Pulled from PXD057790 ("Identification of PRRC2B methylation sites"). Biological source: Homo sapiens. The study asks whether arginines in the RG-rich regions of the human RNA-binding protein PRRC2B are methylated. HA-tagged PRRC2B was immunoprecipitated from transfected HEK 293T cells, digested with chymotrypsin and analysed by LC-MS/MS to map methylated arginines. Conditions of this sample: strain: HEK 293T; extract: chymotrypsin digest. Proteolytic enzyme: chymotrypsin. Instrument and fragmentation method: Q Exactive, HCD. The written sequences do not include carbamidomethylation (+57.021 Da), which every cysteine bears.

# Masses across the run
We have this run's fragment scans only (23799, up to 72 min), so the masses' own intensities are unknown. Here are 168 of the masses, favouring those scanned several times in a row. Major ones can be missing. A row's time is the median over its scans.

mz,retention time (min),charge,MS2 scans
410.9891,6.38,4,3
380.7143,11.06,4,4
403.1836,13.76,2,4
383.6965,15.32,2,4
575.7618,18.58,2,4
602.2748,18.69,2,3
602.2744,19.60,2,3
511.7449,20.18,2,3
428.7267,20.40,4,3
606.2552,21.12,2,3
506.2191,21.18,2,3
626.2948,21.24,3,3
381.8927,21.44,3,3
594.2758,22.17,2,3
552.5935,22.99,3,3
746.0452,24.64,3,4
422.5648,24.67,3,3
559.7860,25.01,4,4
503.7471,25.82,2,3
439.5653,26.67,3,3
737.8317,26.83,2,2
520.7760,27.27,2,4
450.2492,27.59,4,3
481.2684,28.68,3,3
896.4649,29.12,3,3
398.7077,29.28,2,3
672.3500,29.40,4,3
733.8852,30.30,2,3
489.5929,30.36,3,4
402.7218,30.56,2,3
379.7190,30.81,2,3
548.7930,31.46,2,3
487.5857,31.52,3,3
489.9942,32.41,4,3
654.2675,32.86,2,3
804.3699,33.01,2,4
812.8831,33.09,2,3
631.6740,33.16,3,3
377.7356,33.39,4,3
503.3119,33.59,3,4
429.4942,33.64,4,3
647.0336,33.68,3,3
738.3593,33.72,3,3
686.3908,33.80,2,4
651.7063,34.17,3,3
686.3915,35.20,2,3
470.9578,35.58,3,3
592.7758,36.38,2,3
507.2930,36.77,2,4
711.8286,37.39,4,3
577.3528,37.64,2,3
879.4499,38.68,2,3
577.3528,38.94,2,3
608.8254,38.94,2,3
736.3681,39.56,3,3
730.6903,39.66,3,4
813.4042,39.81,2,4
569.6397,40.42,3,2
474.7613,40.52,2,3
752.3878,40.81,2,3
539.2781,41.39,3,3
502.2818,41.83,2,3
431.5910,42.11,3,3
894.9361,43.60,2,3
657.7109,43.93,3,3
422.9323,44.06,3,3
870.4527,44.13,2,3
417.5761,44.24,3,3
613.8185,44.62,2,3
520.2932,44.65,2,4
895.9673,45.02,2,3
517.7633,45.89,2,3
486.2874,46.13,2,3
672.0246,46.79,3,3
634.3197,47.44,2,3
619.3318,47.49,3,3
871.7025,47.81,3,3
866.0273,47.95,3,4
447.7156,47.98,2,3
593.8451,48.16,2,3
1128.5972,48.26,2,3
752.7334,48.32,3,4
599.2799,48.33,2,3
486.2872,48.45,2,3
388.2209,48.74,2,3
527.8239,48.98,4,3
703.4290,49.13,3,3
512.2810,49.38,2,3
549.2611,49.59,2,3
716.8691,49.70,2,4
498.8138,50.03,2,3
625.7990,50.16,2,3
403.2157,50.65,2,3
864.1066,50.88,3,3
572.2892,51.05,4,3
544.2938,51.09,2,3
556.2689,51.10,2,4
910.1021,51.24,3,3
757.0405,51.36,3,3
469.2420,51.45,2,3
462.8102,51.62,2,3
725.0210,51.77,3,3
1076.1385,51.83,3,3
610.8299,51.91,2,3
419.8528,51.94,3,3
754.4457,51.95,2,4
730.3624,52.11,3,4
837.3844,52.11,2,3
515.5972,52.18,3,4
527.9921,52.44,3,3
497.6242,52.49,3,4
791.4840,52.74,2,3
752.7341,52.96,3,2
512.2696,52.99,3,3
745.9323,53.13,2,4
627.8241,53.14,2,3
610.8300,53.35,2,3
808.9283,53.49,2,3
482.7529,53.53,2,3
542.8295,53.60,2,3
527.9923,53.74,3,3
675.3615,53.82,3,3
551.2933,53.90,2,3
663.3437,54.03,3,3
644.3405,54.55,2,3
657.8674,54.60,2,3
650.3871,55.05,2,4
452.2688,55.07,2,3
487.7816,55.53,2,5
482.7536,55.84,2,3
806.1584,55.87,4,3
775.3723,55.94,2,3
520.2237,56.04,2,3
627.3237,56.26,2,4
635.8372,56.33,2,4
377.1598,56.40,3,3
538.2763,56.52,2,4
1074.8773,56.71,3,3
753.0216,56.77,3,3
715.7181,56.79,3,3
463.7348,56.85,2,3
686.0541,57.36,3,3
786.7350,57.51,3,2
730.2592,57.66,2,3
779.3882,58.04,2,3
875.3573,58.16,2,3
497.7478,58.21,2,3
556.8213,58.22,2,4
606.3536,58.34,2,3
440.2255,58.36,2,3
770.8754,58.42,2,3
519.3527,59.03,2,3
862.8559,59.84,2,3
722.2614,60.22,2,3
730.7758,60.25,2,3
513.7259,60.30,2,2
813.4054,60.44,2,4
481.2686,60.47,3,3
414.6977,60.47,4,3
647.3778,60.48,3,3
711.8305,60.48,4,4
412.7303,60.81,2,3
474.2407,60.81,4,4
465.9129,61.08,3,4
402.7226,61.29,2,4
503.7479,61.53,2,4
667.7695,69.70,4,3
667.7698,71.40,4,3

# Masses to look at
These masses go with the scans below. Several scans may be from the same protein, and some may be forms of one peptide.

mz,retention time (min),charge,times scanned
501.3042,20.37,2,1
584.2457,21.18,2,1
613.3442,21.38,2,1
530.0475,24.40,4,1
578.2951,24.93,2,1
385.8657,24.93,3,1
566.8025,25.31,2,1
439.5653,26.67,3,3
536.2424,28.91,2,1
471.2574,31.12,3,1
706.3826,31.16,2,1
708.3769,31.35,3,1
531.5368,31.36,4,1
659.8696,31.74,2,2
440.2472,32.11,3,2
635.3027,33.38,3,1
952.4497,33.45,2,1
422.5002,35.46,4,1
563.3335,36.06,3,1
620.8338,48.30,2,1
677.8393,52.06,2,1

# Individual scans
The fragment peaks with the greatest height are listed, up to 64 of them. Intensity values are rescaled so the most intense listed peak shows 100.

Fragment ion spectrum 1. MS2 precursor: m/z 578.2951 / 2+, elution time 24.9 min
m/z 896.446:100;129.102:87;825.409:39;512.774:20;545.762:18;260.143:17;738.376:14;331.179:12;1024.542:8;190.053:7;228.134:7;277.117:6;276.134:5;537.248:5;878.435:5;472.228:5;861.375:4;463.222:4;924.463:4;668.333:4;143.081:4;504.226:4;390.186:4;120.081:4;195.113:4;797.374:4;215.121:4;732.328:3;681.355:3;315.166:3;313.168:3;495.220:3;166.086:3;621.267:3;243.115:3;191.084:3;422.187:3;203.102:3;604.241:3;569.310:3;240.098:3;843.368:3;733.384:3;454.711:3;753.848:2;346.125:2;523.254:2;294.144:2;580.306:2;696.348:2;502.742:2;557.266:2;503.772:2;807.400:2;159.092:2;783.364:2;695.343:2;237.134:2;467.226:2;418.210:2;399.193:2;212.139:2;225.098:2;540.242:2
Ranking:
1. MKASGTLREY (prob. 99%)
Fragment assignments:
- 467.226: y3
- 580.306: y4
- 681.355: y5
- 738.376: y6
- 825.409: y7
- 896.446: y8
- 1024.542: y9
- 512.774: y9++
- 260.143: b2
- 331.179: b3
- 418.210: b4
- 807.400: y7-H2O
- 878.435: y8-H2O
- 503.772: y9-H2O++
- 243.115: b2-NH3
- 313.168: b3-H2O

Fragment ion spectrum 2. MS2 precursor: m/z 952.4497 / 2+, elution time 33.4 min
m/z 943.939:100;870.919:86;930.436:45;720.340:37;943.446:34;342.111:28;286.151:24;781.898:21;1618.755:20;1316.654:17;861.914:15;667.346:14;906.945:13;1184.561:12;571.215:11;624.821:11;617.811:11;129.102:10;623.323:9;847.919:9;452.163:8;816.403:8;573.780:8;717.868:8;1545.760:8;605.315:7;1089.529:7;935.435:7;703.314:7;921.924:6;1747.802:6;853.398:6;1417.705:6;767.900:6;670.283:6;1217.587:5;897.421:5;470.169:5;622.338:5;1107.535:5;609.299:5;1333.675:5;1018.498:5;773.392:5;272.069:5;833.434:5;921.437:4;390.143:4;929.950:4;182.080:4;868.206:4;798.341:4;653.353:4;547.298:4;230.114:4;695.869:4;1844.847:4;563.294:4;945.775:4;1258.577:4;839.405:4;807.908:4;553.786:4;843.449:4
Ranking:
1. REYRDLTTAGAVTQCY (prob. 99%)
Fragment assignments:
- 182.080: y1
- 342.111: y2
- 470.169: y3
- 571.215: y4
- 670.283: y5
- 798.341: y7
- 1184.561: y11
- 1618.755: y14
- 1747.802: y15
- 286.151: b2
- 605.315: b4
- 720.340: b5
- 553.786: b9++
- 617.811: b11++
- 1333.675: b12
- 667.346: b12++
- 717.868: b13++
- 781.898: b14++
- 861.914: b15++
- 703.314: b5-NH3
- 816.403: b6-NH3
- 1018.498: b8-NH3
- 1089.529: b9-NH3
- 573.780: b10-NH3++
- 1217.587: b11-NH3
- 609.299: b11-NH3++
- 1316.654: b12-NH3
- 1417.705: b13-NH3
- 1545.760: b14-NH3
- 773.392: b14-NH3++
- 853.398: b15-NH3++
- 943.446: parent-H2O++
- 943.939: parent-NH3++
- 230.114: TQ internal
- 390.143: TQC internal

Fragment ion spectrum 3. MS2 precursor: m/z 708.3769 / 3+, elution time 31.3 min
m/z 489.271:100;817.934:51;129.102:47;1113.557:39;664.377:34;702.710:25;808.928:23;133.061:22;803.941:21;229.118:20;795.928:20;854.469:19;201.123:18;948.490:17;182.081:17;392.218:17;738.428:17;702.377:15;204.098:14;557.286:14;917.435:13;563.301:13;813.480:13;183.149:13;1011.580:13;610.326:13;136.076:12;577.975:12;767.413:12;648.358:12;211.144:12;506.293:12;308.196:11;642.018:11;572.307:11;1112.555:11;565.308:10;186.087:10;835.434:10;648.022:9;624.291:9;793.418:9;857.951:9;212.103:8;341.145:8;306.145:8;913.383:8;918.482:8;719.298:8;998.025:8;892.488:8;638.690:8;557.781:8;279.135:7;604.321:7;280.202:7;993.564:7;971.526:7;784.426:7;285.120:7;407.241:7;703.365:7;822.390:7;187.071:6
Ranking:
1. KVVGRCLPTPKCHTPPLY (prob. 90%)
Fragment assignments:
- 182.081: y1
- 392.218: y3
- 489.271: y4
- 1112.555: y9
- 948.490: y16++
- 998.025: y17++
- 813.480: b7
- 407.241: b7++
- 1011.580: b9
- 506.293: b9++
- 767.413: b13++
- 817.934: b14++
- 971.526: b17++
- 572.307: y5-H2O
- 703.365: y12-H2O++
- 211.144: b2-NH3
- 993.564: b9-H2O
- 808.928: b14-H2O++
- 857.951: b15-NH3++
- 702.377: parent-H2O+++
- 702.710: parent-NH3+++
- 308.196: PPL internal
- 624.291: PKCHT internal
- 136.076: Imm-Y

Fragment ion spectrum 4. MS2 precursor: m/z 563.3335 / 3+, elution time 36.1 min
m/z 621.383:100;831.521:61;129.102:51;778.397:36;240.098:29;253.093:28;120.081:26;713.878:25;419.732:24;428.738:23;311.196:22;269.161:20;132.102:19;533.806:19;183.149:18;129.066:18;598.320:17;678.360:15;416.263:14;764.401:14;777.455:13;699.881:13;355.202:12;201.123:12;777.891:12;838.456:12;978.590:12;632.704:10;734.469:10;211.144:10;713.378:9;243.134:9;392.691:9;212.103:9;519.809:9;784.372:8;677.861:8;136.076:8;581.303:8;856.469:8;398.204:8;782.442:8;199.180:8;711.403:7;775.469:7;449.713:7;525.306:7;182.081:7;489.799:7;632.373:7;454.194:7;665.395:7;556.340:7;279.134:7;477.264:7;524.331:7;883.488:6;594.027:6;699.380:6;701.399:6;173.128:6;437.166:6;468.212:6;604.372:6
Ranking:
1. HDSKIKFPLPHRVL via the M+1 peak (prob. 99%)
Fragment assignments:
- 132.102: y1
- 524.331: y4
- 621.383: y5
- 311.196: y5++
- 734.469: y6
- 831.521: y7
- 416.263: y7++
- 978.590: y8
- 489.799: y8++
- 775.469: y13++
- 253.093: b2
- 581.303: b5
- 355.202: b6++
- 856.469: b7
- 428.738: b7++
- 477.264: b8++
- 533.806: b9++
- 838.456: b7-H2O
- 419.732: b7-H2O++
- 183.149: PL-CO internal
- 211.144: PL internal
- 120.081: Imm-F

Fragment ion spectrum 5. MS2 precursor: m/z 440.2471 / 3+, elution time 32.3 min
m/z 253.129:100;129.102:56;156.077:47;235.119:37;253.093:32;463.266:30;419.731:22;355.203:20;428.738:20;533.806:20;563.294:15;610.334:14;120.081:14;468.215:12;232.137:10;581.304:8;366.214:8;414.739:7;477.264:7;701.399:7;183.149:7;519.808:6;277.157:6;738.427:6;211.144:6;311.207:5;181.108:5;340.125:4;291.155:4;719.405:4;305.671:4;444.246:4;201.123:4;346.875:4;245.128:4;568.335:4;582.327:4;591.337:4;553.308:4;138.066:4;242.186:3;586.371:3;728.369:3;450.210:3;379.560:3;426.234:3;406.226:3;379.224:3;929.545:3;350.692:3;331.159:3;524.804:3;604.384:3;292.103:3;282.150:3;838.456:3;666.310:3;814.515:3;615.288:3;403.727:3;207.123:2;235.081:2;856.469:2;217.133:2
Ranking:
1. HDSKIKFPLPH (prob. 99%)
Fragment assignments:
- 156.077: y1
- 253.129: y2
- 366.214: y3
- 463.266: y4
- 232.137: y4++
- 610.334: y5
- 305.671: y5++
- 738.427: y6
- 591.337: y10++
- 253.093: b2
- 340.125: b3
- 468.215: b4
- 581.304: b5
- 291.155: b5++
- 355.203: b6++
- 856.469: b7
- 428.738: b7++
- 477.264: b8++
- 533.806: b9++
- 582.327: b10++
- 138.066: y1-H2O
- 235.119: y2-H2O
- 235.081: b2-H2O
- 450.210: b4-H2O
- 563.294: b5-H2O
- 282.150: b5-H2O++
- 838.456: b7-H2O
- 419.731: b7-H2O++
- 524.804: b9-H2O++
- 553.308: a5
- 183.149: PL-CO internal
- 211.144: PL internal
- 217.133: FP-CO internal
- 242.186: KI internal
- 245.128: FP internal
- 331.159: DSK internal
- 444.246: DSKI internal
- 120.081: Imm-F

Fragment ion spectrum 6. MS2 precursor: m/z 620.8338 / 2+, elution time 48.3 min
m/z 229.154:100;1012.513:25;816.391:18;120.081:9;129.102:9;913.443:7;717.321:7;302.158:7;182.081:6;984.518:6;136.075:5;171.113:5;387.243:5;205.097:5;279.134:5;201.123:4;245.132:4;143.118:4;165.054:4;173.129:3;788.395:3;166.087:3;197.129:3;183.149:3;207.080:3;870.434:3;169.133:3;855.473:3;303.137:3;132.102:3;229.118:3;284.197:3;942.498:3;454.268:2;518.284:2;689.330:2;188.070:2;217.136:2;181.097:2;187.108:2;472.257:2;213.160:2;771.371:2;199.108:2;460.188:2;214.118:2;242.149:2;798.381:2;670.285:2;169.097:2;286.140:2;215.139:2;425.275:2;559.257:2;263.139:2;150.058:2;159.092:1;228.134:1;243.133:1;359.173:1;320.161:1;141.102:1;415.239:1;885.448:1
Ranking:
1. KECEGIVPVPL (prob. 99%)
Fragment assignments:
- 132.102: y1
- 229.154: y2
- 425.275: y4
- 717.321: b6
- 816.391: b7
- 913.443: b8
- 1012.513: b9
- 798.381: b7-H2O
- 689.330: a6
- 788.395: a7
- 885.448: a8
- 984.518: a9
- 143.118: GI-CO internal
- 169.133: VP-CO internal
- 171.113: GI internal
- 197.129: VP internal
- 213.160: IV internal
- 460.188: CEGI internal

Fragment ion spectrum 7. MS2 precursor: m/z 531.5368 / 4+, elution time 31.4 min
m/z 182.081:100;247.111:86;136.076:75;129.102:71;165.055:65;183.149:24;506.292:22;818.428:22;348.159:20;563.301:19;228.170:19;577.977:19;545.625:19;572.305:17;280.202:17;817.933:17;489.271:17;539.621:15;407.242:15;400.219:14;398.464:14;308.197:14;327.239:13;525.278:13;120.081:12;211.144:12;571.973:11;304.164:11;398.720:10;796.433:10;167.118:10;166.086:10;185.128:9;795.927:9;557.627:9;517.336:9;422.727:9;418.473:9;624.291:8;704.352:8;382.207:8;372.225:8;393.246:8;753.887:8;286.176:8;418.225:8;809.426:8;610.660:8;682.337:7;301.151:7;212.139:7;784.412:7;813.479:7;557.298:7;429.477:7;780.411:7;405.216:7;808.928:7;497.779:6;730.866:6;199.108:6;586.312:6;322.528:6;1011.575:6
The same neutral mass as scan 3, at another charge and at about the same time. Recurring here: scan 3's b7, b7++, b9, b9++, b14++, y1 and y4.
Ranking:
1. KVVGRCLPTPKCHTPPLY (prob. 90%)
Fragment assignments:
- 182.081: y1
- 489.271: y4
- 228.170: b2
- 327.239: b3
- 813.479: b7
- 407.242: b7++
- 1011.575: b9
- 506.292: b9++
- 817.933: b14++
- 545.625: b14+++
- 577.977: b15+++
- 572.305: y5-H2O
- 211.144: b2-NH3
- 497.779: b9-NH3++
- 808.928: b14-H2O++
- 809.426: b14-NH3++
- 308.197: PPL internal
- 624.291: PKCHT internal
- 136.076: Imm-Y
- 818.428: b14++ isotope

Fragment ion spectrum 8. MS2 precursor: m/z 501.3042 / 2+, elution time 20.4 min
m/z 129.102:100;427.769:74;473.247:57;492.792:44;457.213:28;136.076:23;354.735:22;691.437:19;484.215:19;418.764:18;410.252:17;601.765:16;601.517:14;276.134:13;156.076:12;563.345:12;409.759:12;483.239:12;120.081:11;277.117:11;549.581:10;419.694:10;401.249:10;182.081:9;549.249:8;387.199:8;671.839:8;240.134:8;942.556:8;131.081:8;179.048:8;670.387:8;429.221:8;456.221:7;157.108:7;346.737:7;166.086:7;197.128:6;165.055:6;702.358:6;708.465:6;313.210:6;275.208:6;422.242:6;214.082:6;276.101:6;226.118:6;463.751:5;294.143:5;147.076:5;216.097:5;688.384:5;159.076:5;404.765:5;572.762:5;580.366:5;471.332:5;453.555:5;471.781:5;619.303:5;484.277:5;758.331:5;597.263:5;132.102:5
Ranking:
1. RRPAVKQF (prob. 98%)
Fragment assignments:
- 166.086: y1
- 294.143: y2
- 422.242: y3
- 313.210: b2
- 580.366: b5
- 708.465: b6
- 354.735: b6++
- 418.764: b7++
- 276.134: y2-H2O
- 277.117: y2-NH3
- 563.345: b5-NH3
- 691.437: b6-NH3
- 409.759: b7-H2O++
- 410.252: b7-NH3++
- 492.792: parent-NH3++
- 120.081: Imm-F

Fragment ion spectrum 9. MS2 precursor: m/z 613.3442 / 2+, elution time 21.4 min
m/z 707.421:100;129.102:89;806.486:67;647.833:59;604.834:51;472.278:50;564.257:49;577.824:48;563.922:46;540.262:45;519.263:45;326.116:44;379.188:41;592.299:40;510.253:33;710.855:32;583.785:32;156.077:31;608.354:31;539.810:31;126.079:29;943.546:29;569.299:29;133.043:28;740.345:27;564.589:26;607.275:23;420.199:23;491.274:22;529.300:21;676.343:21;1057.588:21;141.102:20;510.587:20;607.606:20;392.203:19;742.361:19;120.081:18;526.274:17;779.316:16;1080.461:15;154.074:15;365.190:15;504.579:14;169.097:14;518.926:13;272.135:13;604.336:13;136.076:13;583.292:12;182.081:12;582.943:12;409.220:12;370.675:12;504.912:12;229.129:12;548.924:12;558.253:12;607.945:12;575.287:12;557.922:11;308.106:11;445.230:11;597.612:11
Ranking:
1. APNHVVAKSRF (prob. 99%)
Fragment assignments:
- 409.220: y3
- 608.354: y5
- 707.421: y6
- 806.486: y7
- 943.546: y8
- 472.278: y8++
- 1057.588: y9
- 529.300: y9++
- 577.824: y10++
- 169.097: b2
- 420.199: b4
- 519.263: b5
- 141.102: a2
- 392.203: a4
- 491.274: a5
- 604.336: parent-H2O++
- 604.834: parent-NH3++
- 120.081: Imm-F

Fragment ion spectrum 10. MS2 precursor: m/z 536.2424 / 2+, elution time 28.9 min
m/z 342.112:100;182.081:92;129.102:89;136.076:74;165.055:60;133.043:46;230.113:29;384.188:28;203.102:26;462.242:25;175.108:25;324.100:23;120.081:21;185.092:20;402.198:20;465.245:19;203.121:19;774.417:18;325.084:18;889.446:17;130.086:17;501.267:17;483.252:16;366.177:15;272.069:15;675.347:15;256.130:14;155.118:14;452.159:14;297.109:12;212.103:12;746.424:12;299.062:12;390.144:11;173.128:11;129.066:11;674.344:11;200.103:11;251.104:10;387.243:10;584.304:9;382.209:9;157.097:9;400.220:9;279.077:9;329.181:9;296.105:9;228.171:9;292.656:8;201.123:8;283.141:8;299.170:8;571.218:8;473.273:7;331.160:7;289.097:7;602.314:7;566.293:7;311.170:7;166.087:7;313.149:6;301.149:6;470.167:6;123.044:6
Relative to scan 2, this peptide measures about 832.41 Da lighter. Recurring here: scan 2's y1, y2, y3 and y4. Moved by the same mass: scan 2's b12 to 501.267 (b6 here).
Ranking:
1. TTAGAVTQCY (prob. 99%)
Fragment assignments:
- 182.081: y1
- 342.112: y2
- 470.167: y3
- 571.218: y4
- 203.102: b2
- 331.160: b4
- 402.198: b5
- 501.267: b6
- 602.314: b7
- 324.100: y2-H2O
- 452.159: y3-H2O
- 185.092: b2-H2O
- 256.130: b3-H2O
- 313.149: b4-H2O
- 384.188: b5-H2O
- 483.252: b6-H2O
- 584.304: b7-H2O
- 175.108: a2
- 473.273: a6
- 200.103: AGA internal
- 212.103: TAG-H2O internal
- 230.113: TAG internal
- 299.170: AGAV internal
- 301.149: TAGA internal
- 311.170: VTQ-H2O internal
- 329.181: VTQ internal
- 390.144: TQC internal
- 400.220: AVTQ internal
- 133.043: Imm-C(cam)
- 136.076: Imm-Y

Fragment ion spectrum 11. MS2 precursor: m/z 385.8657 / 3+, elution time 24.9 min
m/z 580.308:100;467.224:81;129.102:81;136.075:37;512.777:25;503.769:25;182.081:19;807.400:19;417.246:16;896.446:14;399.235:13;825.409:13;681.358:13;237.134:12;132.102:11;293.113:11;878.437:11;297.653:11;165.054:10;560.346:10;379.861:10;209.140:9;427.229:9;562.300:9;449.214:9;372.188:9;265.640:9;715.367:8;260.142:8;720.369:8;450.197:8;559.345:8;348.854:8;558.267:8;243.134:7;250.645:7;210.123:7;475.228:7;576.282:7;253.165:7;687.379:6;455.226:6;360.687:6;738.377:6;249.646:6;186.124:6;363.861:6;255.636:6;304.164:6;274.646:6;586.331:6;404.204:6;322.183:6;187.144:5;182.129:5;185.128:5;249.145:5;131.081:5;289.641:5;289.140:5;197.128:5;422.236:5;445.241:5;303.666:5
The same neutral mass as scan 1, in a different charge state and at about the same time. Shared peaks include that scan's b2, y3, y4, y5, y6, y7, y8 and y9++.
Ranking:
1. MKASGTLREY (prob. 99%)
Fragment assignments:
- 182.081: y1
- 467.224: y3
- 580.308: y4
- 681.358: y5
- 738.377: y6
- 825.409: y7
- 896.446: y8
- 512.777: y9++
- 260.142: b2
- 475.228: b5
- 576.282: b6
- 293.113: y2-H2O
- 449.214: y3-H2O
- 450.197: y3-NH3
- 562.300: y4-H2O
- 720.369: y6-H2O
- 360.687: y6-H2O++
- 807.400: y7-H2O
- 404.204: y7-H2O++
- 878.437: y8-H2O
- 503.769: y9-H2O++
- 558.267: b6-H2O
- 379.861: parent-H2O+++
- 399.235: LRE internal
- 136.075: Imm-Y

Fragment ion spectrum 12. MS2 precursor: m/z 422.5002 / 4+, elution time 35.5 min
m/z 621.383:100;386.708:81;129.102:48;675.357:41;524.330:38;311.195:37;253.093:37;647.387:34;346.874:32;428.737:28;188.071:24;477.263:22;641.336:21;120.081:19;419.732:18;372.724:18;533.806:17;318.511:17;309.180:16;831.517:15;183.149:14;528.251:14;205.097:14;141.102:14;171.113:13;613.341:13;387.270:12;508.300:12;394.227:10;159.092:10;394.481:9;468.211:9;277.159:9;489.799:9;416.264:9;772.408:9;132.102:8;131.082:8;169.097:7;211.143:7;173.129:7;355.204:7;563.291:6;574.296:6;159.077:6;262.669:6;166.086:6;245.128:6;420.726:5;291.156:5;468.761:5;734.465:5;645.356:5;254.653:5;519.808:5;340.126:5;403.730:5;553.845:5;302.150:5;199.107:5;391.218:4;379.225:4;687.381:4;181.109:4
Compared with scan 5, the neutral mass is about 368.25 Da heavier. The peaks in common include that scan's b2, b3, b5++, b6++, b7++, b8++ and b9++. Shifted by that mass, divided by the ion's charge: that scan's y1 to 524.330 (y4 here), y2 to 621.383 (y5 here), y3 to 734.465 (y6 here), y4 to 831.517 (y7 here), y4++ to 416.264 (y7++ here).
Ranking:
1. HDSKIKFPLPHRVL (prob. 99%)
Fragment assignments:
- 132.102: y1
- 387.270: y3
- 524.330: y4
- 262.669: y4++
- 621.383: y5
- 311.195: y5++
- 734.465: y6
- 831.517: y7
- 416.264: y7++
- 489.799: y8++
- 553.845: y9++
- 253.093: b2
- 340.126: b3
- 291.156: b5++
- 355.204: b6++
- 428.737: b7++
- 477.263: b8++
- 318.511: b8+++
- 533.806: b9++
- 563.291: b5-H2O
- 419.732: b7-H2O++
- 183.149: PL-CO internal
- 211.143: PL internal
- 245.128: FP internal
- 391.218: PHR internal
- 120.081: Imm-F

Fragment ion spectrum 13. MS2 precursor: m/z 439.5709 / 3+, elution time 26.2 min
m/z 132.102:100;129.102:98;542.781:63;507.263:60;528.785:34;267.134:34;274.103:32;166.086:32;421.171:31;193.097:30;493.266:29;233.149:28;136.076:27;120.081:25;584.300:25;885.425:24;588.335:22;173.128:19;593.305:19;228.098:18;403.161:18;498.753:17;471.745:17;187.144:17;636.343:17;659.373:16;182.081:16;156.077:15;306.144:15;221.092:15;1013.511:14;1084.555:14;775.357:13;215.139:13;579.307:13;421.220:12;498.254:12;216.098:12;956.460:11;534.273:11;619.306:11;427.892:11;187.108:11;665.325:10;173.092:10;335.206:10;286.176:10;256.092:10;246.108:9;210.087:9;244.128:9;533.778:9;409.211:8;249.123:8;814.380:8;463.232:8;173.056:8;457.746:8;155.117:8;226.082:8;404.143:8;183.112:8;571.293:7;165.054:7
Ranking:
1. KAMQRPETAATL (prob. 90%)
Fragment assignments:
- 132.102: y1
- 233.149: y2
- 421.220: b7++
- 471.745: b8++
- 1013.511: b9
- 507.263: b9++
- 1084.555: b10
- 542.781: b10++
- 593.305: b11++
- 215.139: y2-H2O
- 286.176: y3-H2O
- 183.112: b2-NH3
- 463.232: b8-NH3++
- 498.254: b9-H2O++
- 498.753: b9-NH3++
- 533.778: b10-H2O++
- 534.273: b10-NH3++
- 584.300: b11-H2O++
- 244.128: TAA internal

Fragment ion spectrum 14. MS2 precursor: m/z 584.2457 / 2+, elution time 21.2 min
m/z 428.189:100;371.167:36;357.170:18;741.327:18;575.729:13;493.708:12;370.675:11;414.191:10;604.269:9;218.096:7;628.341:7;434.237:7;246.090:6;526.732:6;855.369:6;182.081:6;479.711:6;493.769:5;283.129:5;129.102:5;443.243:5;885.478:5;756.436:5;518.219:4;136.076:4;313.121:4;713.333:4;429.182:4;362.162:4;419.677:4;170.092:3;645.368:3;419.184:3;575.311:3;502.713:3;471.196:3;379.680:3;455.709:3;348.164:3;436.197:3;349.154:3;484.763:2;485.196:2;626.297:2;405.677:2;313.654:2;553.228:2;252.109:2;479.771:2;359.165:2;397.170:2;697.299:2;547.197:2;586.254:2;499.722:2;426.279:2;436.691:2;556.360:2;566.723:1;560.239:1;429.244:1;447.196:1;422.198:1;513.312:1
Ranking:
1. DSRSGTHNMY (prob. 99%)
Fragment assignments:
- 182.081: y1
- 313.121: y2
- 526.732: y9++
- 359.165: b3
- 604.269: b6
- 741.327: b7
- 371.167: b7++
- 855.369: b8
- 428.189: b8++
- 493.708: b9++
- 547.197: y4-NH3
- 518.219: y9-NH3++
- 586.254: b6-H2O
- 362.162: b7-H2O++
- 419.184: b8-H2O++
- 419.677: b8-NH3++
- 485.196: b9-NH3++
- 713.333: a7
- 575.729: parent-NH3++
- 218.096: NM-CO internal
- 246.090: NM internal
- 252.109: HN internal
- 136.076: Imm-Y

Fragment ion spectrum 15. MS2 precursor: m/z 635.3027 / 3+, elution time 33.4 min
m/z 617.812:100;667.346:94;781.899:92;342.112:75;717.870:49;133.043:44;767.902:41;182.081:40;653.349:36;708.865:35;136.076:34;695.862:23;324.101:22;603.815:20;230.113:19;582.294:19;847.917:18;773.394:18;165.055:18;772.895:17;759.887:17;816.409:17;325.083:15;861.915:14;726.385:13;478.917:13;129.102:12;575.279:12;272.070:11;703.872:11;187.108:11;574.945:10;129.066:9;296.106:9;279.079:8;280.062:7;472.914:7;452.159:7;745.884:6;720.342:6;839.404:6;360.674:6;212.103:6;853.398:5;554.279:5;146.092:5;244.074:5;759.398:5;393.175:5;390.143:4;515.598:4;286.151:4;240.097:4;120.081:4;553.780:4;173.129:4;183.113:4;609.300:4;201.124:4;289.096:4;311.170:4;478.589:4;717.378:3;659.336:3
Same neutral mass as scan 2, at another charge and at about the same time. Recurring here: that scan's b9++, b11++, b12++, b13++, b14++, b15++, y1 and y2.
Ranking:
1. REYRDLTTAGAVTQCY (prob. 99%)
Fragment assignments:
- 182.081: y1
- 342.112: y2
- 286.151: b2
- 720.342: b5
- 360.674: b5++
- 553.780: b9++
- 582.294: b10++
- 617.812: b11++
- 667.346: b12++
- 717.870: b13++
- 781.899: b14++
- 861.915: b15++
- 324.101: y2-H2O
- 452.159: y3-H2O
- 609.300: b11-NH3++
- 708.865: b13-H2O++
- 772.895: b14-H2O++
- 853.398: b15-NH3++
- 129.066: AG internal
- 173.129: VT-CO internal
- 183.113: VT-H2O internal
- 201.124: VT internal
- 212.103: TQ-H2O internal
- 230.113: TQ internal
- 289.096: QC internal
- 390.143: TQC internal
- 133.043: Imm-C(cam)
- 136.076: Imm-Y
- 554.279: b9++ isotope
- 773.394: b14-H2O++ isotope

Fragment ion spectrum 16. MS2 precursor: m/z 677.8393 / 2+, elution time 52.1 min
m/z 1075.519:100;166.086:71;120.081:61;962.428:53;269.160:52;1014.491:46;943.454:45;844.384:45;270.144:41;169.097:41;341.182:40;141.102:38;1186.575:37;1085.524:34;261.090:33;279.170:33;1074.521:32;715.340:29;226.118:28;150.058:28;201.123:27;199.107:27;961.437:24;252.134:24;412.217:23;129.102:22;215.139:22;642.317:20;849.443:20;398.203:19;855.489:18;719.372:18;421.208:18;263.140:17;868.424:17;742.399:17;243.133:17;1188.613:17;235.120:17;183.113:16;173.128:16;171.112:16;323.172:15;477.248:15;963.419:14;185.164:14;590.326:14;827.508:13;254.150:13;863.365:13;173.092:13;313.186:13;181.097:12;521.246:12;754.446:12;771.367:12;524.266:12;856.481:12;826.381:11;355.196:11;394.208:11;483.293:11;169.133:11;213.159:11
Ranking:
1. APTAAVESMVEHL (prob. 99%)
Fragment assignments:
- 269.160: y2
- 398.203: y3
- 715.340: y6
- 844.384: y7
- 943.454: y8
- 1014.491: y9
- 1085.524: y10
- 1186.575: y11
- 642.317: y12++
- 169.097: b2
- 270.144: b3
- 341.182: b4
- 412.217: b5
- 826.381: y7-H2O
- 252.134: b3-H2O
- 323.172: b4-H2O
- 394.208: b5-H2O
- 141.102: a2
- 313.186: a4

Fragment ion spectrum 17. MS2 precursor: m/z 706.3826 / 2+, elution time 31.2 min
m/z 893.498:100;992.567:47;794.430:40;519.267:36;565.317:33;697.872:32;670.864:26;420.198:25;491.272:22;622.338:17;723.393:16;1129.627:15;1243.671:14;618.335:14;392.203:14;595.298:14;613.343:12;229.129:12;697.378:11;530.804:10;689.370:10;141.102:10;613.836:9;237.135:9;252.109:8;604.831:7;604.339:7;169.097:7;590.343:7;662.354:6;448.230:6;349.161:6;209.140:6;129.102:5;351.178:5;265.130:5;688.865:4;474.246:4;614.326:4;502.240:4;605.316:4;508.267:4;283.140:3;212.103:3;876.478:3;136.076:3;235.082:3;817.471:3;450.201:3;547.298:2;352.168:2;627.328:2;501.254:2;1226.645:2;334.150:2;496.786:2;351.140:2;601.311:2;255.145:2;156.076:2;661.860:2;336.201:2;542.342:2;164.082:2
Against scan 9, the neutral mass is about 186.08 Da heavier. Recurring here: scan 9's b2, b4 and b5. Shifted by that mass: that scan's y3 to 595.298 (y4 here), y5 to 794.430 (y6 here), y6 to 893.498 (y7 here), y7 to 992.567 (y8 here), y8 to 1129.627 (y9 here).
Ranking:
1. APNHVVAKSRFW (prob. 99%)
Fragment assignments:
- 352.168: y2
- 508.267: y3
- 595.298: y4
- 723.393: y5
- 794.430: y6
- 893.498: y7
- 992.567: y8
- 496.786: y8++
- 1129.627: y9
- 565.317: y9++
- 1243.671: y10
- 622.338: y10++
- 670.864: y11++
- 169.097: b2
- 283.140: b3
- 420.198: b4
- 519.267: b5
- 618.335: b6
- 689.370: b7
- 817.471: b8
- 530.804: b10++
- 604.339: b11++
- 876.478: y7-NH3
- 1226.645: y10-NH3
- 661.860: y11-H2O++
- 662.354: y11-NH3++
- 265.130: b3-H2O
- 501.254: b5-H2O
- 502.240: b5-NH3
- 601.311: b6-NH3
- 141.102: a2
- 255.145: a3
- 392.203: a4
- 491.272: a5
- 590.343: a6
- 697.378: parent-H2O++
- 697.872: parent-NH3++
- 209.140: HV-CO internal
- 212.103: PN internal
- 237.135: HV internal
- 252.109: NH internal
- 336.201: HVV internal
- 349.161: PNH internal
- 351.178: NHV internal
- 448.230: PNHV internal
- 547.298: PNHVV internal

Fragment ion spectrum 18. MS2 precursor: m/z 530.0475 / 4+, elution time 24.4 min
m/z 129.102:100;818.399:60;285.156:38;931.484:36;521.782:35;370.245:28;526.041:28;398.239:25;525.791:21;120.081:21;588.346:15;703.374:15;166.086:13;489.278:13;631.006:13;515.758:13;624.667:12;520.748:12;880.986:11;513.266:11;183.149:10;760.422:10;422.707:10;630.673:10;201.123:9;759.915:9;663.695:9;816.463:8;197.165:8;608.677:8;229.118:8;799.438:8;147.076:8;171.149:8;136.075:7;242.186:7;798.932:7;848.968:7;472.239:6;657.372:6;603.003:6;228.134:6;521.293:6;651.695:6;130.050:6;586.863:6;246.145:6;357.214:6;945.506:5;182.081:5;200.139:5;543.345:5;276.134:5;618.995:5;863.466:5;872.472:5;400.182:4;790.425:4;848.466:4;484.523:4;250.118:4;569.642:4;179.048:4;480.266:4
Ranking:
1. KVEEIAASKCRRPAVKQF (prob. 99%)
Fragment assignments:
- 166.086: y1
- 759.915: y13++
- 816.463: y14++
- 880.986: y15++
- 945.506: y16++
- 630.673: y16+++
- 663.695: y17+++
- 357.214: b3
- 798.932: b14++
- 848.466: b15++
- 608.677: b16+++
- 276.134: y2-H2O
- 872.472: y15-NH3++
- 790.425: b14-NH3++
- 525.791: parent-NH3++++
- 120.081: Imm-F
- 526.041: parent-NH3++++ isotope
- 631.006: y16+++ isotope
- 760.422: y13++ isotope
- 799.438: b14++ isotope
- 848.968: b15++ isotope

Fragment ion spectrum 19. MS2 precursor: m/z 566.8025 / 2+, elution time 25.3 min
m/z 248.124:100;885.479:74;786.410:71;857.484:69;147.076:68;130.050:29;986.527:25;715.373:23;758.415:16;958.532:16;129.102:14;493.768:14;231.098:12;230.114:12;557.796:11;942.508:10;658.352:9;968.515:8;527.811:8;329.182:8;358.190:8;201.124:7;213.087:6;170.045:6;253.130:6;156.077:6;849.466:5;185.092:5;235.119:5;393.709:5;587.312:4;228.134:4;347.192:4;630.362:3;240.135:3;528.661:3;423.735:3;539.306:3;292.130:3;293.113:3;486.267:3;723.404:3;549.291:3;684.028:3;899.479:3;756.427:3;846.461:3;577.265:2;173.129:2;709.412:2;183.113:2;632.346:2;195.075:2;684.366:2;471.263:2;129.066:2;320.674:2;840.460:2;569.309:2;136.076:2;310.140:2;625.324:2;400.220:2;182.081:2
Ranking:
1. RDLTTAGAVTQ (prob. 99%)
Fragment assignments:
- 147.076: y1
- 248.124: y2
- 347.192: y3
- 486.267: b4
- 587.312: b5
- 658.352: b6
- 715.373: b7
- 358.190: b7++
- 786.410: b8
- 393.709: b8++
- 885.479: b9
- 986.527: b10
- 493.768: b10++
- 129.066: y1-H2O
- 130.050: y1-NH3
- 230.114: y2-H2O
- 231.098: y2-NH3
- 329.182: y3-H2O
- 400.220: y4-H2O
- 569.309: b5-H2O
- 320.674: b6-H2O++
- 968.515: b10-H2O
- 630.362: a6
- 758.415: a8
- 857.484: a9
- 958.532: a10
- 557.796: parent-H2O++
- 173.129: VT-CO internal
- 183.113: VT-H2O internal
- 201.124: VT internal
- 228.134: GAV internal

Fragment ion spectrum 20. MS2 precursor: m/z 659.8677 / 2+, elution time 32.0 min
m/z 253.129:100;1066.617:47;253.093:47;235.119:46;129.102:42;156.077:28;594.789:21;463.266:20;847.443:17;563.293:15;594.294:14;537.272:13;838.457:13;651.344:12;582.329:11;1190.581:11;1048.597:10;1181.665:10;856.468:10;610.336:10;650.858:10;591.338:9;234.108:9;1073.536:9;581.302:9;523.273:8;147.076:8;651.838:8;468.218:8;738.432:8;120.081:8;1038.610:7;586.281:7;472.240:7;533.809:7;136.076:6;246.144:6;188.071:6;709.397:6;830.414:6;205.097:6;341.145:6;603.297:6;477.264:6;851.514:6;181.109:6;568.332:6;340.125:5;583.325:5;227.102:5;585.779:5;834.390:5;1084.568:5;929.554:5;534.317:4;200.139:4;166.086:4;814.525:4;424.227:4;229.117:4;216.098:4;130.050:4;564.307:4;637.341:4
The same neutral mass as scan 5, at another charge and at about the same time. Shared peaks include scan 5's b9++, b10++, y1, y2, y4, y5, y6 and y10++.
Ranking:
1. HDSKIKFPLPH (prob. 99%)
Fragment assignments:
- 156.077: y1
- 253.129: y2
- 463.266: y4
- 610.336: y5
- 738.432: y6
- 851.514: y7
- 1181.665: y10
- 591.338: y10++
- 253.093: b2
- 340.125: b3
- 468.218: b4
- 581.302: b5
- 709.397: b6
- 856.468: b7
- 477.264: b8++
- 1066.617: b9
- 533.809: b9++
- 582.329: b10++
- 235.119: y2-H2O
- 563.293: b5-H2O
- 838.457: b7-H2O
- 1048.597: b9-H2O
- 1038.610: a9
- 650.858: parent-H2O++
- 120.081: Imm-F

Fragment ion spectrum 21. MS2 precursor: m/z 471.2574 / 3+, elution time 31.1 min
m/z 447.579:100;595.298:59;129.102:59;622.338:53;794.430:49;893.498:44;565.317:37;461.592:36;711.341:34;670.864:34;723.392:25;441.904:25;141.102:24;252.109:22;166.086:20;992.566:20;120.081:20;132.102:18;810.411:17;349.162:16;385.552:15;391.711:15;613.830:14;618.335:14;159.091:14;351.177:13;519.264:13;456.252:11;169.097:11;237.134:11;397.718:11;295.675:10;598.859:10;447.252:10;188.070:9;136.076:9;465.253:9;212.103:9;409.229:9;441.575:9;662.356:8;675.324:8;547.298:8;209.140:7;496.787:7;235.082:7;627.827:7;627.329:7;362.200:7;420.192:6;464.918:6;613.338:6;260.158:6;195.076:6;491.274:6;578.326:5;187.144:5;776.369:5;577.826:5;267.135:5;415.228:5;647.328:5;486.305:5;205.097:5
The same neutral mass as scan 17, in a different charge state and at about the same time. Shared peaks include scan 17's y5, y6, y7, y8, y8++, y9++, y10++ and y11++.
Ranking:
1. APNHVVAKSRFW (prob. 99%)
Fragment assignments:
- 205.097: y1
- 595.298: y4
- 723.392: y5
- 362.200: y5++
- 794.430: y6
- 397.718: y6++
- 893.498: y7
- 447.252: y7++
- 992.566: y8
- 496.787: y8++
- 565.317: y9++
- 622.338: y10++
- 415.228: y10+++
- 670.864: y11++
- 447.579: y11+++
- 169.097: b2
- 519.264: b5
- 618.335: b6
- 613.338: y10-H2O++
- 613.830: y10-NH3++
- 662.356: y11-NH3++
- 141.102: a2
- 491.274: a5
- 465.253: parent-H2O+++
- 209.140: HV-CO internal
- 212.103: PN internal
- 237.134: HV internal
- 252.109: NH internal
- 349.162: PNH internal
- 351.177: NHV internal
- 547.298: PNHVV internal
- 120.081: Imm-F
- 159.091: Imm-W

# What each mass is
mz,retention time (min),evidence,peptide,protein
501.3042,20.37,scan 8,RRPAVKQF,RPL18A
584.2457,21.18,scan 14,DSRSGTHNMY,RPL18A
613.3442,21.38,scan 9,APNHVVAKSRF,RPL18A
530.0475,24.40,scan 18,KVEEIAASKCRRPAVKQF,RPL18A
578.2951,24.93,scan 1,MKASGTLREY,RPL18A
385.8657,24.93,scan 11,MKASGTLREY,RPL18A
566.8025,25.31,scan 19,RDLTTAGAVTQ,RPL18A
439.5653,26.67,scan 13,KAMQRPETAATL,MRPS6
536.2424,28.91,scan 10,TTAGAVTQCY,RPL18A
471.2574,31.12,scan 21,APNHVVAKSRFW,RPL18A
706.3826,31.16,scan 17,APNHVVAKSRFW,RPL18A
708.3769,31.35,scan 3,KVVGRCLPTPKCHTPPLY,RPL18A
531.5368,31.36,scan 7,KVVGRCLPTPKCHTPPLY,RPL18A
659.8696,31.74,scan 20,HDSKIKFPLPH,RPL18A
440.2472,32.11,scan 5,HDSKIKFPLPH,RPL18A
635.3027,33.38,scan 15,REYRDLTTAGAVTQCY,RPL18A
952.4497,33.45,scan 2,REYRDLTTAGAVTQCY,RPL18A
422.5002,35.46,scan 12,HDSKIKFPLPHRVL,RPL18A
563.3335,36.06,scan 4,HDSKIKFPLPHRVL via the M+1 peak,RPL18A
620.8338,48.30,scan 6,KECEGIVPVPL,MRPS6
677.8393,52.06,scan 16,APTAAVESMVEHL,MRPS6

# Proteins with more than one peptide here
- Scans 1, 2, 3, 4, 5, 7, 8, 9, 10, 11, 12, 14, 15, 17, 18, 19, 20 and 21: 12 peptides of Large ribosomal subunit protein eL20 (RPL18A, Q02543). These scans cover residues 1-28, 34-45, 85-110 and 128-159 of its 176 residues.
- Scans 6, 13 and 16: 3 peptides of Small ribosomal subunit protein bS6m (MRPS6, P82932). These scans cover residues 11-22, 70-82 and 103-113 of its 125 residues.